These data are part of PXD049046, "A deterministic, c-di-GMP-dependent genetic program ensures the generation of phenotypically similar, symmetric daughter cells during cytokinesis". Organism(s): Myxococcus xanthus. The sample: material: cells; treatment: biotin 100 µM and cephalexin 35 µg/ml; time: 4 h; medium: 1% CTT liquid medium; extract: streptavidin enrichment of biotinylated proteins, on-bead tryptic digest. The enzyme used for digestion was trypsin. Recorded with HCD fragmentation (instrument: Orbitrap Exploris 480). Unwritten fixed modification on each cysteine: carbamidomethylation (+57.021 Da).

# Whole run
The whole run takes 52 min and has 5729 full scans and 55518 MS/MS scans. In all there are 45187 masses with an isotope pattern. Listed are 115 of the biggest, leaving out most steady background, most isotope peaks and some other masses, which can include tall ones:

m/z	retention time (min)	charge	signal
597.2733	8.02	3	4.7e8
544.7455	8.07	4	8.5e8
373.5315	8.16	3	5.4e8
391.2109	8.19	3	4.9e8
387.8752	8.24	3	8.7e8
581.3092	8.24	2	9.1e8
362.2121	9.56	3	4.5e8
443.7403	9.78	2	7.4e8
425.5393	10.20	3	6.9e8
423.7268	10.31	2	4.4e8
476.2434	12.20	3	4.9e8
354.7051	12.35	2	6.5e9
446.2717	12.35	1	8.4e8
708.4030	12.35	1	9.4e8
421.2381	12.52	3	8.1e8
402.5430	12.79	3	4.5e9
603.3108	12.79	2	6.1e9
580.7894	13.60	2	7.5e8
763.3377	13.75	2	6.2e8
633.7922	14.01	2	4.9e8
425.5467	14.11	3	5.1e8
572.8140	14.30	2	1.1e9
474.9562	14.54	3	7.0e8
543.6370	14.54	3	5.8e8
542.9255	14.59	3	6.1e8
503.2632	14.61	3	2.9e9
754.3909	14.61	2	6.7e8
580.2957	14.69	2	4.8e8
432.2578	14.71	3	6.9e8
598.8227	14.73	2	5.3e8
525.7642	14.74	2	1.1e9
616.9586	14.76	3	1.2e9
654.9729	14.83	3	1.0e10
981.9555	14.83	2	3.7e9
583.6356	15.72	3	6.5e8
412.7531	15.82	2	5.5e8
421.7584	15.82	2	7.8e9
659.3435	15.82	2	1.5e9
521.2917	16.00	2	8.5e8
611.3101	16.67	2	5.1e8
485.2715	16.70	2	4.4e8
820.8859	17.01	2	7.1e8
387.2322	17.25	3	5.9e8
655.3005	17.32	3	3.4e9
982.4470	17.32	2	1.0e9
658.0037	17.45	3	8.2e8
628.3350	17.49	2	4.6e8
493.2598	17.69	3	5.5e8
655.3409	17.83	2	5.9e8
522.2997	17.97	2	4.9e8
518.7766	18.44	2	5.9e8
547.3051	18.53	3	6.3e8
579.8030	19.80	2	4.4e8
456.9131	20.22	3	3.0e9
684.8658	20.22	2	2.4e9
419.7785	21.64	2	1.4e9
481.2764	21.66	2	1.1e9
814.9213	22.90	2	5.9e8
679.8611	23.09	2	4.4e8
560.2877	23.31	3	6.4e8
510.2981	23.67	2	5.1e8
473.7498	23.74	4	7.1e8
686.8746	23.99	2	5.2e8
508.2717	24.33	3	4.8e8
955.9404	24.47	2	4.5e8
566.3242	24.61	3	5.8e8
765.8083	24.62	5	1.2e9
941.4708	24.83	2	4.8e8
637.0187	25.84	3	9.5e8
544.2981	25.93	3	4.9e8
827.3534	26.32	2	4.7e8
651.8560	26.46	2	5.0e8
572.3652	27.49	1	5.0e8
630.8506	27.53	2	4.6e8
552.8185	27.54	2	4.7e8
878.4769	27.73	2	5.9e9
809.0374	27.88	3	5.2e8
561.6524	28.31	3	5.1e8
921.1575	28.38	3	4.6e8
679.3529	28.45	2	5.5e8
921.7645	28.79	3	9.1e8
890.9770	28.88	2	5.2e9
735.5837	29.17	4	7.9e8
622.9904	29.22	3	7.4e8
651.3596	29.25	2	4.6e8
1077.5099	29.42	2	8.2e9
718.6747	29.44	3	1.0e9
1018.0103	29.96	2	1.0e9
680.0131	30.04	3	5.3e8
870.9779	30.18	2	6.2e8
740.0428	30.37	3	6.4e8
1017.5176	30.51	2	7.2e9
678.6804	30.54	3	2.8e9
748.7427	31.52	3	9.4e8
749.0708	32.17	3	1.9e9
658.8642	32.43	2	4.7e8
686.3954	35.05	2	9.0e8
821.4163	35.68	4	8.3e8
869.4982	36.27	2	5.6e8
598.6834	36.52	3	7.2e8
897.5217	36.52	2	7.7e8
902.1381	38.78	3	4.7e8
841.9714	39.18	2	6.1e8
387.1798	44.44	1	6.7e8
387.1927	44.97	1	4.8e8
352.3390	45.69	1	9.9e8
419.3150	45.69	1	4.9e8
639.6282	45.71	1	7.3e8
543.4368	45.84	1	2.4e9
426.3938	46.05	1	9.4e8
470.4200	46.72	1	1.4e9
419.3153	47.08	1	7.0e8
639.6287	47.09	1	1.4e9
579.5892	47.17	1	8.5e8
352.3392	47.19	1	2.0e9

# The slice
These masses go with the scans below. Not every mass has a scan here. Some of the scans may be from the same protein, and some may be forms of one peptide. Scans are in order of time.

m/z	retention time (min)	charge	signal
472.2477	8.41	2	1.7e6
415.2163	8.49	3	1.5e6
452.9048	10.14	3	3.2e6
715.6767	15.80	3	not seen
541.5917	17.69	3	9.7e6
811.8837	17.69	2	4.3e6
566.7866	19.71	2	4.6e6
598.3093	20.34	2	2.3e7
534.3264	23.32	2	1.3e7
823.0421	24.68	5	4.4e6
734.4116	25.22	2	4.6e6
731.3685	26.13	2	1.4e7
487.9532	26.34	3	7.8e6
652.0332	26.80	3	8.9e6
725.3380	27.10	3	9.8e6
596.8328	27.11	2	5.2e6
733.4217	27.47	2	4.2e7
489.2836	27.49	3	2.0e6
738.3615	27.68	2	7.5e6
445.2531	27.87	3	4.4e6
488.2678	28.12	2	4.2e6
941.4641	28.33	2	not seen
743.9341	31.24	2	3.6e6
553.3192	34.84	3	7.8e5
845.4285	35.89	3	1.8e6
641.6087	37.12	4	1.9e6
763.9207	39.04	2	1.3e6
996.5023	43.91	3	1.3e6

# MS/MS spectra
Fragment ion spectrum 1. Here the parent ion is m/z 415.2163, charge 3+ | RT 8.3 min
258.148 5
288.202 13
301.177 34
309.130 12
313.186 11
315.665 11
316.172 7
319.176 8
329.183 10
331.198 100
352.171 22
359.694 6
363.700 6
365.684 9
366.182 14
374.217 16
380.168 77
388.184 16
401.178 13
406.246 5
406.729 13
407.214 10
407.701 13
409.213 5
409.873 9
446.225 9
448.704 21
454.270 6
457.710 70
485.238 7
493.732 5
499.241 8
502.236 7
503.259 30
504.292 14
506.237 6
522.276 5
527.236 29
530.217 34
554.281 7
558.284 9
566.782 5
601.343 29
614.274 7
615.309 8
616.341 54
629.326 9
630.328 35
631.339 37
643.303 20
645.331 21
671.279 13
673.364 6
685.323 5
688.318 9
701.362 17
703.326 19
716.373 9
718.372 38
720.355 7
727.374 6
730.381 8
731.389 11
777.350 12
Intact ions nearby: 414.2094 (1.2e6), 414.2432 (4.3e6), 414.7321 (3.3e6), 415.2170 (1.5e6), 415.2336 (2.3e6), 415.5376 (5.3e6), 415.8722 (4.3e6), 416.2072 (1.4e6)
Proposed peptide: REDELPGKGSR
Certainty: 90%
Annotation:
319.176 y3
504.292 y5
601.343 y6
301.177 y6^2
401.178 b3
530.217 b4
643.303 b5
615.309 a5
409.213 parent-18^3

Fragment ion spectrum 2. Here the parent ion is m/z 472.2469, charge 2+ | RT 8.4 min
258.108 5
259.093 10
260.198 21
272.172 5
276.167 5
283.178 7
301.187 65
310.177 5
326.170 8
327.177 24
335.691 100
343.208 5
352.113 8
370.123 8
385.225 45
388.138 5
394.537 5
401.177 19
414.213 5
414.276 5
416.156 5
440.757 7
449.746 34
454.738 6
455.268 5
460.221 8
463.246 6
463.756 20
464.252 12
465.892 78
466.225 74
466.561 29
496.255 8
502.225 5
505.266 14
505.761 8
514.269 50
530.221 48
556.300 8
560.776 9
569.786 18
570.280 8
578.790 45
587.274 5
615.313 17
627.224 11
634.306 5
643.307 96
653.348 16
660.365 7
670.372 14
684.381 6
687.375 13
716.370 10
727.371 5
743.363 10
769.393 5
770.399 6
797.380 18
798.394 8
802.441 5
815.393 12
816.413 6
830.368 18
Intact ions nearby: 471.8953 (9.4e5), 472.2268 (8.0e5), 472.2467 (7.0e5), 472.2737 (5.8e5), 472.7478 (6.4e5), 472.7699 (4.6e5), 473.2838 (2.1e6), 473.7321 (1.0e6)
Against scan 1, the neutral mass is about 300.15 Da lighter. Shared peaks include scan 1's b3, b4 and b5. Moved by the same mass: that scan's y6 to 301.187 (y3 here).
Proposed peptide: REDELPGK
Certainty: 98%
Annotation:
301.187 y3
414.276 y4
401.177 b3
530.221 b4
643.307 b5
797.380 b7
283.178 y3-18
502.225 a4
615.313 a5
463.246 parent-18^2

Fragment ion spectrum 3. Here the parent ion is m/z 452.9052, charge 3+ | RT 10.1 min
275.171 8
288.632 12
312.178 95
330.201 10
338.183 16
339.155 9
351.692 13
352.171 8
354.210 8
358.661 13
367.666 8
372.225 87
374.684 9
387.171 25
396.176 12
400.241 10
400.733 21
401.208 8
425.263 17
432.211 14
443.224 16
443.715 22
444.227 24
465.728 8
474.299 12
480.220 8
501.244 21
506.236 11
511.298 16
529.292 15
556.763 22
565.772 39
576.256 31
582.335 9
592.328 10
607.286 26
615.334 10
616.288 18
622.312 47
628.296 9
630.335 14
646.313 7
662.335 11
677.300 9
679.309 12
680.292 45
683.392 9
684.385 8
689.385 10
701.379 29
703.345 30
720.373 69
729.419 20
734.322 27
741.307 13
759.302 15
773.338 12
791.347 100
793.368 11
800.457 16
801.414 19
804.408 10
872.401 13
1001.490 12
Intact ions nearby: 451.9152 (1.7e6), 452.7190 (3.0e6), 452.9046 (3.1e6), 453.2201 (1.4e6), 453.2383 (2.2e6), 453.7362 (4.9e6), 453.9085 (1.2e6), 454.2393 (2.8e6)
Proposed peptide: ILEAEGEKDPAGK
Certainty: 99%
Annotation:
275.171 y3
372.225 y4
801.414 y8
401.208 y8^2
465.728 y9^2
1001.490 y10
501.244 y10^2
565.772 y11^2
622.312 y12^2
556.763 y11-18^2

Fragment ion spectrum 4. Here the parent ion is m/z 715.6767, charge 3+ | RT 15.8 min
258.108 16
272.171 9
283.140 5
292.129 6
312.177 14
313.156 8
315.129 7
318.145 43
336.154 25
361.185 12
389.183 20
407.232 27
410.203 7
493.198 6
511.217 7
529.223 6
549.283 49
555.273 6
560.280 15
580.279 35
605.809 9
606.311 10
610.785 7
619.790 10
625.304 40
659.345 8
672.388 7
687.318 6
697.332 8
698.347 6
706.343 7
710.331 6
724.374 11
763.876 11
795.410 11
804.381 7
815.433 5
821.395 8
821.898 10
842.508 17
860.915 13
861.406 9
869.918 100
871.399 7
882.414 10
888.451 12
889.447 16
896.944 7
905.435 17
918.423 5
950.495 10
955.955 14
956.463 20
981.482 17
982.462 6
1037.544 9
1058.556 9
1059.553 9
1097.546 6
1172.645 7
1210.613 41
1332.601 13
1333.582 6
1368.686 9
Proposed peptide: AYTAPDGTSAPYSDKNVPYK
Certainty: 99%
Annotation:
407.232 y3
950.495 y8
1210.613 y10
605.809 y10^2
1368.686 y12
763.876 y14^2
821.395 y15^2
869.918 y16^2
905.435 y17^2
955.955 y18^2
336.154 b3
918.423 b18^2
860.915 y16-18^2
861.406 y16-17^2
318.145 b3-18
389.183 b4-18
529.223 PDGTSA internal
606.311 y10^2 M+1
821.898 y15^2 M+1
956.463 y18^2 M+1
Likely interfering peptide: TAHGQGTGTAVQELAVPTDHR (3+, m/z 716.02): y2 312.177, y5 625.304, y6 724.374, y7 795.410, y9 1037.544

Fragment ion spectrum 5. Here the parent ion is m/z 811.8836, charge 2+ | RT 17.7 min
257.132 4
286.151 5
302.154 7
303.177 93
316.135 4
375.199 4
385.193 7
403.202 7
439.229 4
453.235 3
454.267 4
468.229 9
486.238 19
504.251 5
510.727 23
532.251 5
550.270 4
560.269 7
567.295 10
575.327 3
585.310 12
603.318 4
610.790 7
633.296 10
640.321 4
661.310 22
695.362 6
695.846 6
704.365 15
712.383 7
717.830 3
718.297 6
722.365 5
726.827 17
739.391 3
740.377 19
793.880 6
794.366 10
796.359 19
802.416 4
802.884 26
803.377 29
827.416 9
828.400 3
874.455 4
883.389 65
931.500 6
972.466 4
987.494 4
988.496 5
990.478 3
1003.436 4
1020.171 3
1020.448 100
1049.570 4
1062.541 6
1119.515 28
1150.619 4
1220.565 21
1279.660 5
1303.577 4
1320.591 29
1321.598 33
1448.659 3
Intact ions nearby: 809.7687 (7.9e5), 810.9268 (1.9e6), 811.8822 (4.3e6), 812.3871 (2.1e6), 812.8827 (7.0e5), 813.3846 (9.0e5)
Proposed peptide: GLMTTVHSYTNDQR
Certainty: 99%
Annotation:
303.177 y2
532.251 y4
633.296 y5
796.359 y6
883.389 y7
1020.448 y8
510.727 y8^2
1119.515 y9
560.269 y9^2
1220.565 y10
610.790 y10^2
1321.598 y11
661.310 y11^2
726.827 y12^2
302.154 b3
403.202 b4
504.251 b5
603.318 b6
740.377 b7
827.416 b8
990.478 b9
1320.591 b12
1448.659 b13
286.151 y2-17
1003.436 y8-17
717.830 y12-18^2
385.193 b4-18
486.238 b5-18
585.310 b6-18
722.365 b7-18
972.466 b9-18
1303.577 b12-17
575.327 a6
712.383 a7
802.884 parent-18^2
803.377 parent-17^2
439.229 TTVH internal

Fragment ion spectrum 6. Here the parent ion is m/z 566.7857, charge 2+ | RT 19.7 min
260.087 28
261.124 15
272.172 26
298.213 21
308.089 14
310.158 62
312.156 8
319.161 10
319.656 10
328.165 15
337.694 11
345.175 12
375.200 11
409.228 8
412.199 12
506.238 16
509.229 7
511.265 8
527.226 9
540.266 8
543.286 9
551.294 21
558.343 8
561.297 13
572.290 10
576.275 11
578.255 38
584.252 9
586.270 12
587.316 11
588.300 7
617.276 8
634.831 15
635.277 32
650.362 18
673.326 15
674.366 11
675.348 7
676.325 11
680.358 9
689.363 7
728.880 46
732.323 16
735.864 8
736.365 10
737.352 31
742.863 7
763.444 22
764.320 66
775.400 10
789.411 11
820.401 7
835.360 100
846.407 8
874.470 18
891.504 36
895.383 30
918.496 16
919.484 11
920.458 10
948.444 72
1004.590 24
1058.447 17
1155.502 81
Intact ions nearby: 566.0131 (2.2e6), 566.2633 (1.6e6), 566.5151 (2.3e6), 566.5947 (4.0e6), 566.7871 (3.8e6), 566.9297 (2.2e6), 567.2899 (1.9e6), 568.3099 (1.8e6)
Proposed peptide: ALLAEEMAER
Certainty: 99%
Annotation:
375.200 y3
506.238 y4
635.277 y5
764.320 y6
835.360 y7
948.444 y8
298.213 b3
617.276 y5-18
Likely interfering peptide: AVGSDIPYYCYHPR (3+, m/z 566.60): y2 272.172, y3 409.228, y4 572.290, y5 732.323, y6 895.383, y7 1058.447, y8 1155.502

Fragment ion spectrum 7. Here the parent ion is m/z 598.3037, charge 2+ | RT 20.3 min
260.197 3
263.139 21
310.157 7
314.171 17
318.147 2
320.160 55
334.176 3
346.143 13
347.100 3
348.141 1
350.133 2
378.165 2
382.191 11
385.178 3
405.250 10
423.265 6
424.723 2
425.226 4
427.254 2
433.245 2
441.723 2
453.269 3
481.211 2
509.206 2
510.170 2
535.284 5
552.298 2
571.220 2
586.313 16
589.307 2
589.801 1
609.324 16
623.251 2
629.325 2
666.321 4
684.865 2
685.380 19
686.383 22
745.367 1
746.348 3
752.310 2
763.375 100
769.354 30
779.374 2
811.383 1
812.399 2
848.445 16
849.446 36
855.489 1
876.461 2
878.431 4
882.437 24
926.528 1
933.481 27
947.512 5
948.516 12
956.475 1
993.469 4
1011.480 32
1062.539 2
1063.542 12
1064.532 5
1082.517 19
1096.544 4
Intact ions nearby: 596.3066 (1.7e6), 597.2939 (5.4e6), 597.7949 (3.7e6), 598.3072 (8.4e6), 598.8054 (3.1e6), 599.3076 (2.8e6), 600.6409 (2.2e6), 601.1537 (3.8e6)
Proposed peptide: LAELCGEYLK
Certainty: 99%
Annotation:
260.197 y2
552.298 y4
609.324 y5
769.354 y6
385.178 y6^2
882.437 y7
441.723 y7^2
1011.480 y8
1082.517 y9
314.171 b3
427.254 b4
405.250 y3-18
993.469 y8-18
347.100 CGE internal
350.133 GEY internal
Likely interfering peptide: VYGLPMSTATR (2+, m/z 598.31): b2 263.139, b3 320.160, b4 433.245, y5 535.284, y6 666.321, y7 763.375, y8 876.461, y9 933.481, y10 1096.544

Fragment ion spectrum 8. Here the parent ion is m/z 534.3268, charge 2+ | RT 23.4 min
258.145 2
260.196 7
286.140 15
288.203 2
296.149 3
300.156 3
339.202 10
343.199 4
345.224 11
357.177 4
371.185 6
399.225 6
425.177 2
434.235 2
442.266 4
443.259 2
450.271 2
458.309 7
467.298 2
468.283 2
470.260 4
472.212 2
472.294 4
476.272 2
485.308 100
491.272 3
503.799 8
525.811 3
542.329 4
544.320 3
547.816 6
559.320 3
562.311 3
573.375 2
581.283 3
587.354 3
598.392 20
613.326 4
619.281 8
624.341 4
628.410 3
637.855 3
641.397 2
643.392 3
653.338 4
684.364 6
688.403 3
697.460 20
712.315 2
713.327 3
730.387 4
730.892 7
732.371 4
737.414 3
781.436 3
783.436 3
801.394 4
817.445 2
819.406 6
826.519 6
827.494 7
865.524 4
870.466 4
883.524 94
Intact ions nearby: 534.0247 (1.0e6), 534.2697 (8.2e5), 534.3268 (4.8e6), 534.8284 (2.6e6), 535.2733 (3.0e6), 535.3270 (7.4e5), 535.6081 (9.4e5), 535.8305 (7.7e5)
Proposed peptide: AIGEVIPQLK
Certainty: 99%
Annotation:
260.196 y2
485.308 y4
598.392 y5
697.460 y6
883.524 y8
442.266 y8^2
470.260 b5
467.298 y4-18
468.283 y4-17
525.811 parent-17^2
286.140 GEV internal
300.156 IGE internal
339.202 IPQ internal
399.225 IGEV internal

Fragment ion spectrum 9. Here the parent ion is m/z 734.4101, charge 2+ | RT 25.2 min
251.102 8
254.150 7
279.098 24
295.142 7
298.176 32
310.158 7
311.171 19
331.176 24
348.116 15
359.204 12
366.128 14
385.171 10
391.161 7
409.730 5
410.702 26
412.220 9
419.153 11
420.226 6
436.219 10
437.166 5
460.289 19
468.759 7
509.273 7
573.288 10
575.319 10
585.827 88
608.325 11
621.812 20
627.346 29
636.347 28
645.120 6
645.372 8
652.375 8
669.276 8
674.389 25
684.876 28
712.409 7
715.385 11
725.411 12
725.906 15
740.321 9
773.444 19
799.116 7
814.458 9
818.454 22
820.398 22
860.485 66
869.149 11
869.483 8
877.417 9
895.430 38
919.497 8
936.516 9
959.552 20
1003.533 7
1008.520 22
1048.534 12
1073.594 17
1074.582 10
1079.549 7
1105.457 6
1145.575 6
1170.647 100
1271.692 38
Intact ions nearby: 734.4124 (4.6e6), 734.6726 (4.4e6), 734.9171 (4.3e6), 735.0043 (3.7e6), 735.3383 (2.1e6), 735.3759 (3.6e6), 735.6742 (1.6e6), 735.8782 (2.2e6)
Proposed peptide: VPTPNVSLVDLTVN
Certainty: 70%
Annotation:
773.444 y7
860.485 y8
959.552 y9
1073.594 y10
1170.647 y11
1271.692 y12
298.176 b3
509.273 b5
725.411 parent-18^2
725.906 parent-17^2
311.171 PNV internal
412.220 TPNV internal

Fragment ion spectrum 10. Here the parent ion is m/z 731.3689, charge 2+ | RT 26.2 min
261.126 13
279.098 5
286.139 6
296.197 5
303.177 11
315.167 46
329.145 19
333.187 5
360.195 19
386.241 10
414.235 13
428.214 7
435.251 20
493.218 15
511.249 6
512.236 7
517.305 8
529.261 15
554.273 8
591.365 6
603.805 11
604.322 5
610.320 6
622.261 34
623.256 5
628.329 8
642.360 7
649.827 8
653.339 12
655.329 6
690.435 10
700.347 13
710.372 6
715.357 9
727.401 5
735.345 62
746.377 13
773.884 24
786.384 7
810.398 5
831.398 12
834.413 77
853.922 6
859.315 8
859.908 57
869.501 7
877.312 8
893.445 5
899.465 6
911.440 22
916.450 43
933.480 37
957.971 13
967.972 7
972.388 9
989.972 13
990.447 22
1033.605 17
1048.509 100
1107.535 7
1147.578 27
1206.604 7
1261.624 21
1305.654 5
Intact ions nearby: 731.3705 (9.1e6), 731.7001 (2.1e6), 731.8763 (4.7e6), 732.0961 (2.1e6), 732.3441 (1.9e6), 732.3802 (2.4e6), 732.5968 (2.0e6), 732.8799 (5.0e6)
Proposed peptide: SLNVDVVLECTGR
Certainty: 99%
Annotation:
333.187 y3
493.218 y4
622.261 y5
735.345 y6
834.413 y7
933.480 y8
1048.509 y9
1147.578 y10
1261.624 y11
315.167 b3
414.235 b4
529.261 b5
628.329 b6
727.401 b7
916.450 y8-17
511.249 b5-18
512.236 b5-17
610.320 b6-18
710.372 b7-17
386.241 a4
329.145 NVD internal
428.214 NVDV internal

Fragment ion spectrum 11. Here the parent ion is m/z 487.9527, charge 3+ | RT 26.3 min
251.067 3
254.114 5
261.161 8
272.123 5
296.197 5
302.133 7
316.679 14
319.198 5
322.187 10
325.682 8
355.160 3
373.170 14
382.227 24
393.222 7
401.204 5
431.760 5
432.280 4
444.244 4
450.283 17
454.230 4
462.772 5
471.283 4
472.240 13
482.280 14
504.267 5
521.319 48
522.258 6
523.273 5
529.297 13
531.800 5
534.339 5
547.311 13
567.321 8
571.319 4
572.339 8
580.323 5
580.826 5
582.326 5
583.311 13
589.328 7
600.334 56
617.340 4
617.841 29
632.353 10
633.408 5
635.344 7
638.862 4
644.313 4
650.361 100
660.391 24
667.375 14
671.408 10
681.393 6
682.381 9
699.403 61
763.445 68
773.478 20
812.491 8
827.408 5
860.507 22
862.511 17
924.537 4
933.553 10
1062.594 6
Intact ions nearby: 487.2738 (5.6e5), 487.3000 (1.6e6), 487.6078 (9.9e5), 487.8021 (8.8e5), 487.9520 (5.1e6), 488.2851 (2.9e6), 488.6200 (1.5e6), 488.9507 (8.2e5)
Proposed peptide: KVTAEAVIEAFRK
Certainty: 99%
Annotation:
450.283 y3
521.319 y4
261.161 y4^2
650.361 y5
325.682 y5^2
763.445 y6
382.227 y6^2
862.511 y7
431.760 y7^2
933.553 y8
1062.594 y9
531.800 y9^2
567.321 y10^2
617.841 y11^2
667.375 y12^2
529.297 b5
600.334 b6
699.403 b7
812.491 b8
580.323 b11^2
632.353 y5-18
316.679 y5-18^2
582.326 b6-18
583.311 b6-17
681.393 b7-18
682.381 b7-17
571.319 b11-18^2
572.339 a6
671.408 a7
482.280 parent-17^3
254.114 AEA-18 internal
272.123 AEA internal
302.133 TAE internal
373.170 TAEA internal
401.204 VTAE internal
580.826 b11^2 M+1

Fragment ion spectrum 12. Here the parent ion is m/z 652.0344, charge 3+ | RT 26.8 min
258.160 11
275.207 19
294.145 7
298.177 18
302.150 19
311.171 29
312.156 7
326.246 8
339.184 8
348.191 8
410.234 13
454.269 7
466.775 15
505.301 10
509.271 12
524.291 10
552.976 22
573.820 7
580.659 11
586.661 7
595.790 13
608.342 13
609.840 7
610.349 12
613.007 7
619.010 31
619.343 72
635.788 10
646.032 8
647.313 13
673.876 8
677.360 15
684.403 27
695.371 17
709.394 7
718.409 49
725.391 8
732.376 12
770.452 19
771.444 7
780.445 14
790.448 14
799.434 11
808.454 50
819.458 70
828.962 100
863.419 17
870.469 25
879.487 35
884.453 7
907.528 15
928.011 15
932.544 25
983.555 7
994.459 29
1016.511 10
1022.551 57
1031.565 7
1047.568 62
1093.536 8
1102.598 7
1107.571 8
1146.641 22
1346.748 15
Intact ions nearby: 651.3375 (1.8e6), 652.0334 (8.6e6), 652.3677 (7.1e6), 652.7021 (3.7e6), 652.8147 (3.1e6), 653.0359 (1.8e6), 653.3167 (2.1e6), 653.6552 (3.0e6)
Proposed peptide: VPTPNVSLVDLTVNTEKK
Certainty: 99%
Annotation:
275.207 y2
505.301 y4
619.343 y5
718.409 y6
819.458 y7
410.234 y7^2
932.544 y8
466.775 y8^2
1047.568 y9
524.291 y9^2
1146.641 y10
573.820 y10^2
1346.748 y12
673.876 y12^2
780.445 y14^2
828.962 y15^2
552.976 y15^3
879.487 y16^2
586.661 y16^3
928.011 y17^2
619.010 y17^3
298.177 b3
509.271 b5
608.342 b6
695.371 b7
808.454 b8
907.528 b9
1022.551 b10
771.444 y14-18^2
870.469 y16-18^2
677.360 b7-18
790.448 b8-18
646.032 parent-18^3
Likely interfering peptide: NPVMMLDEIDK (2+, m/z 652.81): b3 311.171, y6 732.376, y7 863.419, y8 994.459

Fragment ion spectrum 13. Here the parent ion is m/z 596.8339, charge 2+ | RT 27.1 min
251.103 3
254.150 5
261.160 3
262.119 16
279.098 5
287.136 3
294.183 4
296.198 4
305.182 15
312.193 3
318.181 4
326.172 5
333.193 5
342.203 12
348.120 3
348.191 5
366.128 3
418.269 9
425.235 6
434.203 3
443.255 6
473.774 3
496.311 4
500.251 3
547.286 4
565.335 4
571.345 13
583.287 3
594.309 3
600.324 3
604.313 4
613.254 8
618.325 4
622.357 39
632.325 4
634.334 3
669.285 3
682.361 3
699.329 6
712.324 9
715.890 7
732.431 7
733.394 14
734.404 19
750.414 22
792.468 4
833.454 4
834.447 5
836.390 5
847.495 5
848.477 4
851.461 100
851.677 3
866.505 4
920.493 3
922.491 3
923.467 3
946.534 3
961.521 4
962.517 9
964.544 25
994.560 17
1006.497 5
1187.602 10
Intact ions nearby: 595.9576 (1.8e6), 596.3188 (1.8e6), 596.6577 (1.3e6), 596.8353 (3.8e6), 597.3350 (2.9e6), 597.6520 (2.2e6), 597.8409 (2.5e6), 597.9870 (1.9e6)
Proposed peptide: DLITQGFLASK
Certainty: 99%
Annotation:
305.182 y3
418.269 y4
565.335 y5
622.357 y6
750.414 y7
851.461 y8
964.544 y9
342.203 b3
443.255 b4
733.394 y7-17
833.454 y8-18
946.534 y9-18
473.774 y9-18^2
261.160 FL internal
287.136 TQG internal
318.181 GFL internal
434.203 TQGF internal
Likely interfering peptide: GFGVPTLIAVHPENDPK (3+, m/z 597.65): b3 262.119, y6 699.329, y7 836.390, y9 1006.497

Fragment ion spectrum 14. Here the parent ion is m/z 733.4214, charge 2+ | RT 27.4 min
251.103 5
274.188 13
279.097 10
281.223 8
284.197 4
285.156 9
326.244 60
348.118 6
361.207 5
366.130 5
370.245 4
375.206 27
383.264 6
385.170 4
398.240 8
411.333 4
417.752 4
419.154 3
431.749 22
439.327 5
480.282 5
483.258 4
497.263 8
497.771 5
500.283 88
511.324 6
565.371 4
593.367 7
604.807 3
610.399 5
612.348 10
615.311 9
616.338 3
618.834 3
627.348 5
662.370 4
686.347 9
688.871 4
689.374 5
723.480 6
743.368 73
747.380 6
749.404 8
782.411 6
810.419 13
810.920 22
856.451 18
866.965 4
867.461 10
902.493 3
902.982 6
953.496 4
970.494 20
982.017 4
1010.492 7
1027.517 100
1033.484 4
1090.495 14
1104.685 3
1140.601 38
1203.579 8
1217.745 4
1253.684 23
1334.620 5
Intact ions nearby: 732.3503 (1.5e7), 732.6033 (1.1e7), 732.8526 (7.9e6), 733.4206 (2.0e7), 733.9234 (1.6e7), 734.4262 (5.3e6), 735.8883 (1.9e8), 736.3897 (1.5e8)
Proposed peptide: VILIGNLGADPEVR
Certainty: 99%
Annotation:
274.188 y2
500.283 y4
615.311 y5
686.347 y6
743.368 y7
856.451 y8
970.494 y9
1027.517 y10
1140.601 y11
1253.684 y12
627.348 y12^2
326.244 b3
439.327 b4
723.480 b7
483.258 y4-17
1010.492 y10-17
618.834 y12-17^2
593.367 b6-17
411.333 a4
284.197 LIG internal
285.156 IGN internal
398.240 LIGN internal

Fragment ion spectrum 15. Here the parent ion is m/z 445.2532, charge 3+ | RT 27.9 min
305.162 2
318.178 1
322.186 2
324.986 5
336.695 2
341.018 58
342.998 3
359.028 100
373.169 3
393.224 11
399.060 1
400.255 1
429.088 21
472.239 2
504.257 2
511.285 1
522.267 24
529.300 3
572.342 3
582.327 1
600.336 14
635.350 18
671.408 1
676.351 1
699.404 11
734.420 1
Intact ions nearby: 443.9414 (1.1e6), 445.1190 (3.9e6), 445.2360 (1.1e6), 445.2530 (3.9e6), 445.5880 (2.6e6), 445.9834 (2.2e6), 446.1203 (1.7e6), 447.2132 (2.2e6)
Against scan 11, this peptide measures about 128.10 Da lighter. The peaks in common include that scan's b5, b6 and b7. Shifted by that mass, divided by the ion's charge: that scan's y3 to 322.186 (y2 here), y4 to 393.224 (y3 here), y5 to 522.267 (y4 here), y6 to 635.350 (y5 here), y6^2 to 318.178 (y5^2 here).
Proposed peptide: KVTAEAVIEAFR
Certainty: 99%
Annotation:
322.186 y2
393.224 y3
522.267 y4
635.350 y5
318.178 y5^2
734.420 y6
400.255 b4
529.300 b5
600.336 b6
699.404 b7
305.162 y2-17
504.257 y4-18
511.285 b5-18
582.327 b6-18
572.342 a6
671.408 a7
373.169 TAEA internal

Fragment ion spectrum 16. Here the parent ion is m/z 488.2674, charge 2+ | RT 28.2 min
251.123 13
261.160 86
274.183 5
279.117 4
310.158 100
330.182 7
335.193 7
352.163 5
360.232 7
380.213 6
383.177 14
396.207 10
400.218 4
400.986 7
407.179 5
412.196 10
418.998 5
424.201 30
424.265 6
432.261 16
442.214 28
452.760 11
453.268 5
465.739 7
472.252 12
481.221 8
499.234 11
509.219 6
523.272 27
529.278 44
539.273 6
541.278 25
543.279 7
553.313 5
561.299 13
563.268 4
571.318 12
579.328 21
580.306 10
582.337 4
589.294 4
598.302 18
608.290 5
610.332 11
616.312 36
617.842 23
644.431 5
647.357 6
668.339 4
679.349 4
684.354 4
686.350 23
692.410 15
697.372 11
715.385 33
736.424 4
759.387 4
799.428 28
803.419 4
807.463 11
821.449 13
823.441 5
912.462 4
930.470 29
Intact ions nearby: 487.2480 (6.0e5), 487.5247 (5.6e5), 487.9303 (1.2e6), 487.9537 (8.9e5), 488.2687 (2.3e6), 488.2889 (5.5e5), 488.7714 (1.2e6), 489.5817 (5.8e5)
Proposed peptide: not identified

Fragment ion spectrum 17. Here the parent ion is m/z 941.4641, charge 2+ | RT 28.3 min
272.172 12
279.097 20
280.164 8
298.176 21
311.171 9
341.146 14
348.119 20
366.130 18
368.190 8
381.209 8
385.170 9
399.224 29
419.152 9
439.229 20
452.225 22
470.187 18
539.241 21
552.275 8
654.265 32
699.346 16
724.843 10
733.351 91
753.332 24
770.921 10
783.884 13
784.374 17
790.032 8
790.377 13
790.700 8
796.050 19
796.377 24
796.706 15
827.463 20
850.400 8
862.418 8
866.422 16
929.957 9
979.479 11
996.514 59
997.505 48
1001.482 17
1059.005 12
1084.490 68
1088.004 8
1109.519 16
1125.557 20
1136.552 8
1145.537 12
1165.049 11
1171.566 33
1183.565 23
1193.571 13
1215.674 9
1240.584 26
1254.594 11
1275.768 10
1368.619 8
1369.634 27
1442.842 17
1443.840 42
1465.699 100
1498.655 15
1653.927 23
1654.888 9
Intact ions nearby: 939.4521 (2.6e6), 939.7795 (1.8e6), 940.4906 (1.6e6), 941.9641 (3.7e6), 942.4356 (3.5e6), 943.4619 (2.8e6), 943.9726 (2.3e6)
Proposed peptide: LTTTPQDEPSIFTFER
Certainty: 99%
Annotation:
552.275 y4
699.346 y5
996.514 y8
1125.557 y9
1240.584 y10
1465.699 y12
733.351 y12^2
783.884 y13^2
979.479 y8-17
724.843 y12-17^2
298.176 b3-18
399.224 b4-18
341.146 PQD internal
470.187 PQDE internal

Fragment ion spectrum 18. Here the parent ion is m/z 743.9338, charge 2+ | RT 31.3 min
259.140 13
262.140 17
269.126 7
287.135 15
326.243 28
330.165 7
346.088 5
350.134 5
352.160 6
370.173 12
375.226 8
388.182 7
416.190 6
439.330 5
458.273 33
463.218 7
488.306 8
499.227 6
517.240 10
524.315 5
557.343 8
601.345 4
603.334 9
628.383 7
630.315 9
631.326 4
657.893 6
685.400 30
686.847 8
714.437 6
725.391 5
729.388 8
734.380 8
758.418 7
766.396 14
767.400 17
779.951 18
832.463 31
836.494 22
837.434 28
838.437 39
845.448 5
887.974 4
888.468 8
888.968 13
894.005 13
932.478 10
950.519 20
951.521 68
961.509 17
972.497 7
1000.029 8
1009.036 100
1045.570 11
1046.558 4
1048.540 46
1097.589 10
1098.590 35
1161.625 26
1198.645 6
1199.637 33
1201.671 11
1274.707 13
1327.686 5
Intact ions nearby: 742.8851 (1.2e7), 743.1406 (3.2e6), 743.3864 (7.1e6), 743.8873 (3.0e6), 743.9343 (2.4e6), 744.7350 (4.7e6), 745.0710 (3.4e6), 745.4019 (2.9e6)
Proposed peptide: VIILSEFGAVPVSR
Certainty: 99%
Annotation:
458.273 y4
557.343 y5
628.383 y6
685.400 y7
832.463 y8
961.509 y9
1048.540 y10
1161.625 y11
1274.707 y12
326.243 b3
439.330 b4
330.165 LSE internal
Likely interfering peptide: TGGATFLAYDLIDK (2+, m/z 742.89): y2 262.140, b4 287.135, y3 375.226, b5 388.182, y4 488.306, y5 603.334, y6 766.396, y7 837.434, y8 950.519, y9 1097.589

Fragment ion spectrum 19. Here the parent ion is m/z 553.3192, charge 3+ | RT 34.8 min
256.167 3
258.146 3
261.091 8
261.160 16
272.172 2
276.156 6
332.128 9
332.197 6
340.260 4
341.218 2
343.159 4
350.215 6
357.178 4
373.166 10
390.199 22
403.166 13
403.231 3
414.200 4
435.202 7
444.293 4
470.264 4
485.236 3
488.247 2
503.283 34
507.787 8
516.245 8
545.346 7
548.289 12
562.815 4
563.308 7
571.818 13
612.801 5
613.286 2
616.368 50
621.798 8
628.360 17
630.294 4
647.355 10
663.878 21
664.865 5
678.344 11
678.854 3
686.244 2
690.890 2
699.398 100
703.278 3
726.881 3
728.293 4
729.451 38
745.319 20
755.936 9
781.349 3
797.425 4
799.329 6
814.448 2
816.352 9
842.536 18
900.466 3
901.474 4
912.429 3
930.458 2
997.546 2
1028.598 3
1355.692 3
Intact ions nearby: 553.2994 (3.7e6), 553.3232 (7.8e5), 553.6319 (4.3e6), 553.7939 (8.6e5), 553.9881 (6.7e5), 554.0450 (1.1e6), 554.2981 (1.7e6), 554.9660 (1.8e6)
Proposed peptide: FLAALQSLDSALRPR
Certainty: 99%
Annotation:
272.172 y2
350.215 y6^2
814.448 y7
507.787 y9^2
571.818 y10^2
628.360 y11^2
663.878 y12^2
699.398 y13^2
755.936 y14^2
261.160 b2
332.197 b3
403.231 b4
797.425 y7-17
997.546 y9-17
562.815 y10-18^2
563.308 y10-17^2
690.890 y13-17^2
256.167 LAA internal
Likely interfering peptide: MEAALNDALILINEK (3+, m/z 553.30): b2 261.091, y2 276.156, b3 332.128, y3 390.199, b4 403.166, y4 503.283, b5 516.245, y5 616.368, b6 630.294, y6 729.451, b7 745.319, b8 816.352, y7 842.536, y9 1028.598

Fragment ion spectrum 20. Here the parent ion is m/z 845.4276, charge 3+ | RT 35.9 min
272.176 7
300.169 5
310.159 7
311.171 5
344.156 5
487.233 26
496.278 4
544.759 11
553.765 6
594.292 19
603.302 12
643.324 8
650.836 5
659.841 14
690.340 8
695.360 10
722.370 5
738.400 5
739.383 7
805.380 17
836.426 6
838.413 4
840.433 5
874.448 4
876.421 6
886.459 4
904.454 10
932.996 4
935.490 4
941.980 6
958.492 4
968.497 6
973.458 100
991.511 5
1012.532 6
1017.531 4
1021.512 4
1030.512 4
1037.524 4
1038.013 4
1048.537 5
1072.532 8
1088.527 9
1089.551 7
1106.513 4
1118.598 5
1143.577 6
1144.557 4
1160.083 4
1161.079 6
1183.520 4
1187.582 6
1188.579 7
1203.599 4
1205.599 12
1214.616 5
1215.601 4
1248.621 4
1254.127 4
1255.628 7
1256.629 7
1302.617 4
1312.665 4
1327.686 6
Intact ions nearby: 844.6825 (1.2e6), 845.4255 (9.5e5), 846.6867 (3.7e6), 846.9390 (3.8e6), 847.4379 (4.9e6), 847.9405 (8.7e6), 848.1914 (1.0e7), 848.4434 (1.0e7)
Proposed peptide: SFTDVTK(bio)TVLAAVPADADDITR picked at isotope +2
Certainty: 40%
Annotation:
310.159 y5^2
690.340 y6
805.380 y7
876.421 y8
973.458 y9
487.233 y9^2
1072.532 y10
1143.577 y11
1214.616 y12
1327.686 y13
1106.513 b8
553.765 b8^2
1205.599 b9
603.302 b9^2
659.841 b10^2
695.360 b11^2
1088.527 b8-18
544.759 b8-18^2
1187.582 b9-18
1188.579 b9-17
594.292 b9-18^2
650.836 b10-18^2
722.370 b12-17^2

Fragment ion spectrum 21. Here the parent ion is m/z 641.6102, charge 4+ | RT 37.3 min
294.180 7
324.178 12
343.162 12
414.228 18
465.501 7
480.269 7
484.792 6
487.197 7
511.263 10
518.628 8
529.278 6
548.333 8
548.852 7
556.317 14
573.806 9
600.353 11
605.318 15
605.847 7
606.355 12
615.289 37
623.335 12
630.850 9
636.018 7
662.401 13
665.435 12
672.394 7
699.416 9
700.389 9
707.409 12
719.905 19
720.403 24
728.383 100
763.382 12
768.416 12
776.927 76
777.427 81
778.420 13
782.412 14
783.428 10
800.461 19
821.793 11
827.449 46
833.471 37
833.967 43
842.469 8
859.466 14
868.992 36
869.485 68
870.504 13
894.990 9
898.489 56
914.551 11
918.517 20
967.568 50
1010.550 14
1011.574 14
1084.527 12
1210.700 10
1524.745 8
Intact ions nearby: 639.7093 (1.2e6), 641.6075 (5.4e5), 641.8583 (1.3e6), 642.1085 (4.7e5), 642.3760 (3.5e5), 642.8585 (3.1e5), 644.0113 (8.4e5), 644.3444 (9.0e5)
Proposed peptide: KEDLEIVAINDLDKPAALAHLFK
Certainty: 99%
Annotation:
294.180 y2
870.504 y8
967.568 y9
548.333 y10^2
1210.700 y11
605.847 y11^2
662.401 y12^2
719.905 y13^2
480.269 y13^3
776.927 y14^2
833.471 y15^2
868.992 y16^2
918.517 y17^2
615.289 b5
728.383 b6
827.449 b7
414.228 b7^2
898.489 b8
1011.574 b9
1010.550 b19^2
768.416 y14-17^2
700.389 a6
343.162 IND internal
720.403 y13^2 M+1
777.427 y14^2 M+1
833.967 y15^2 M+1

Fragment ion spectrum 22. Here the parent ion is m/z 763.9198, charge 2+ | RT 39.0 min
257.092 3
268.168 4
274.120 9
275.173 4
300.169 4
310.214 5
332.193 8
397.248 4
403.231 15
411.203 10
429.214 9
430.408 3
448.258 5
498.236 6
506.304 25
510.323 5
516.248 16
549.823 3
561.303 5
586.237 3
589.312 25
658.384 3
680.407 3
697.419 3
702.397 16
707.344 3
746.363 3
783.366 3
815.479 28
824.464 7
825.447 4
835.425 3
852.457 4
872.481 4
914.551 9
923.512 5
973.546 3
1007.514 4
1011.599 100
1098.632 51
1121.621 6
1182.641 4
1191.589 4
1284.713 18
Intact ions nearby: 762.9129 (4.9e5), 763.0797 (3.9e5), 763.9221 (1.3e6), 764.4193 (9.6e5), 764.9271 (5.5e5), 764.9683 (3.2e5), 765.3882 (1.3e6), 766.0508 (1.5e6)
Proposed peptide: ELWSPVLLWAGGAK
Certainty: 99%
Annotation:
275.173 y3
332.193 y4
403.231 y5
589.312 y6
702.397 y7
815.479 y8
914.551 y9
1011.599 y10
506.304 y10^2
1098.632 y11
549.823 y11^2
1284.713 y12
429.214 b3
516.248 b4
825.447 b7
411.203 b3-18
498.236 b4-18
274.120 WS internal
300.169 LW internal
310.214 PVL internal
397.248 SPVL internal

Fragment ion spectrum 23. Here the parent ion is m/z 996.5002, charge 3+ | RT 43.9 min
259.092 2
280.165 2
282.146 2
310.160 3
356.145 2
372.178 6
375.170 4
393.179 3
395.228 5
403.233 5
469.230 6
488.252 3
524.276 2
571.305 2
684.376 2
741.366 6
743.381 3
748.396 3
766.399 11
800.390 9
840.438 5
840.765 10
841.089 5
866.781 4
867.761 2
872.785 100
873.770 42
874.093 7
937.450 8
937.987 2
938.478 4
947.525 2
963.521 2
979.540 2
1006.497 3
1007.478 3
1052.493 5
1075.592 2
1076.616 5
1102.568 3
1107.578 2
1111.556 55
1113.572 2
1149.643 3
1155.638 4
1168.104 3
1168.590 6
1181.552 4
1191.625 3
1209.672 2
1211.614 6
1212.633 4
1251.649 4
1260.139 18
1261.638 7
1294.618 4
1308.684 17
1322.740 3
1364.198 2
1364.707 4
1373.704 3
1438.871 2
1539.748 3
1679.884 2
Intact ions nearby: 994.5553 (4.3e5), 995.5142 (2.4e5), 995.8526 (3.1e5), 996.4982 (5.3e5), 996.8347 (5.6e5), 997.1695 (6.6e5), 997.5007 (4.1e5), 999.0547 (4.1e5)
Proposed peptide: LEEPPSLPLTQMLMLLEDHGPQDVER
Certainty: 90%
Annotation:
403.233 y3
743.381 y6
800.390 y7
937.450 y8
1052.493 y9
1294.618 y11
1006.497 y17^2
1111.556 y19^2
1168.104 y20^2
1211.614 y21^2
1260.139 y22^2
1308.684 y23^2
872.785 y23^3
372.178 b3
469.230 b4
766.399 b7
1364.198 y24-18^2
748.396 b7-18
282.146 PPS internal
356.145 EEP internal
395.228 PPSL internal
684.376 PLTQML internal
1364.707 y24-18^2 M+1

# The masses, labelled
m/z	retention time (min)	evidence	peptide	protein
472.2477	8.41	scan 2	REDELPGK	Dipeptidyl-peptidase (A0AAE6KRY0)
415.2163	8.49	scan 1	REDELPGKGSR	Dipeptidyl-peptidase (A0AAE6KRY0)
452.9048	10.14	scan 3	ILEAEGEKDPAGK	Dipeptidyl-peptidase (A0AAE6KRY0)
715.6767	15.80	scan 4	AYTAPDGTSAPYSDKNVPYK	Dipeptidyl-peptidase (A0AAE6KRY0)
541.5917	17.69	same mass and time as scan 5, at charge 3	GLMTTVHSYTNDQR	Glyceraldehyde-3-phosphate dehydrogenase (A0A4Y6ATE4)
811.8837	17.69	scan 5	GLMTTVHSYTNDQR	Glyceraldehyde-3-phosphate dehydrogenase (A0A4Y6ATE4)
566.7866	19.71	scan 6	ALLAEEMAER	Dipeptidyl-peptidase (A0AAE6KRY0)
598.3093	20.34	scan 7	LAELCGEYLK	Single-stranded DNA-binding protein (A0AAE6KQR6)
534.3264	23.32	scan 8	AIGEVIPQLK	Glyceraldehyde-3-phosphate dehydrogenase (A0A4Y6ATE4)
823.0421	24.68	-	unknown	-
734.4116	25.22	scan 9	VPTPNVSLVDLTVN (uncertain)	Glyceraldehyde-3-phosphate dehydrogenase (A0A4Y6ATE4), if the peptide is right
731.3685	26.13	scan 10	SLNVDVVLECTGR	Glyceraldehyde-3-phosphate dehydrogenase (A0A4Y6ATE4)
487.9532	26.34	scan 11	KVTAEAVIEAFRK	Glyceraldehyde-3-phosphate dehydrogenase (A0A4Y6ATE4)
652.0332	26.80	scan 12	VPTPNVSLVDLTVNTEKK	Glyceraldehyde-3-phosphate dehydrogenase (A0A4Y6ATE4)
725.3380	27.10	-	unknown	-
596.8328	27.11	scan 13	DLITQGFLASK	Dipeptidyl-peptidase (A0AAE6KRY0)
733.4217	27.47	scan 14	VILIGNLGADPEVR	Single-stranded DNA-binding protein (A0AAE6KQR6)
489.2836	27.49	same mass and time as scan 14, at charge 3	VILIGNLGADPEVR	Single-stranded DNA-binding protein (A0AAE6KQR6)
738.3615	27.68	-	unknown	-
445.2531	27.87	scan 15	KVTAEAVIEAFR	Glyceraldehyde-3-phosphate dehydrogenase (A0A4Y6ATE4)
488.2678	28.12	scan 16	unknown	-
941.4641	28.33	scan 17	LTTTPQDEPSIFTFER	Serine/threonine kinase family protein (Q1D479)
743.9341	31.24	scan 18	VIILSEFGAVPVSR	Type I phosphodiesterase/nucleotide pyrophosphatase family protein (Q1D4E5)
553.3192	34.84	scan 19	FLAALQSLDSALRPR	Zinc-finger domain-containing protein (A0AAE6KR38)
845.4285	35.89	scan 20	SFTDVTK(bio)TVLAAVPADADDITR picked at isotope +2 (only a guess)	Dipeptidyl-peptidase (A0AAE6KRY0), if the peptide is right
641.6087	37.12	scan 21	KEDLEIVAINDLDKPAALAHLFK	Glyceraldehyde-3-phosphate dehydrogenase (A0A4Y6ATE4)
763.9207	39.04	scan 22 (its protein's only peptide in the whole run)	ELWSPVLLWAGGAK	1-acyl-sn-glycerol-3-phosphate acyltransferase (A0AAE6G026) (rests on one peptide)
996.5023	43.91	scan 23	LEEPPSLPLTQMLMLLEDHGPQDVER	Serine/threonine kinase family protein (Q1D479)

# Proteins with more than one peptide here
- Scans 1, 2, 3, 4, 6 and 13: 6 peptides of Dipeptidyl-peptidase (BHS09_11970, A0AAE6KRY0). These scans cover residues 97-118, 224-243, 273-282 and 300-312 of its 725 residues. Scan 20 may belong here too.
- Scans 5, 8, 10, 11, 12, 15 and 21: 7 peptides of Glyceraldehyde-3-phosphate dehydrogenase (BHS09_13545, A0A4Y6ATE4). These scans cover residues 25-47, 88-100, 174-187, 216-225 and 235-264 of its 336 residues. Scan 9 may belong here too.
- Scans 7 and 14: 2 peptides of Single-stranded DNA-binding protein (BHS09_05500, A0AAE6KQR6). These scans cover residues 8-21 and 62-71 of its 168 residues.
- Scans 17 and 23: 2 peptides of Serine/threonine kinase family protein (MXAN_4371, Q1D479). These scans cover residues 6-21 and 266-291 of its 389 residues.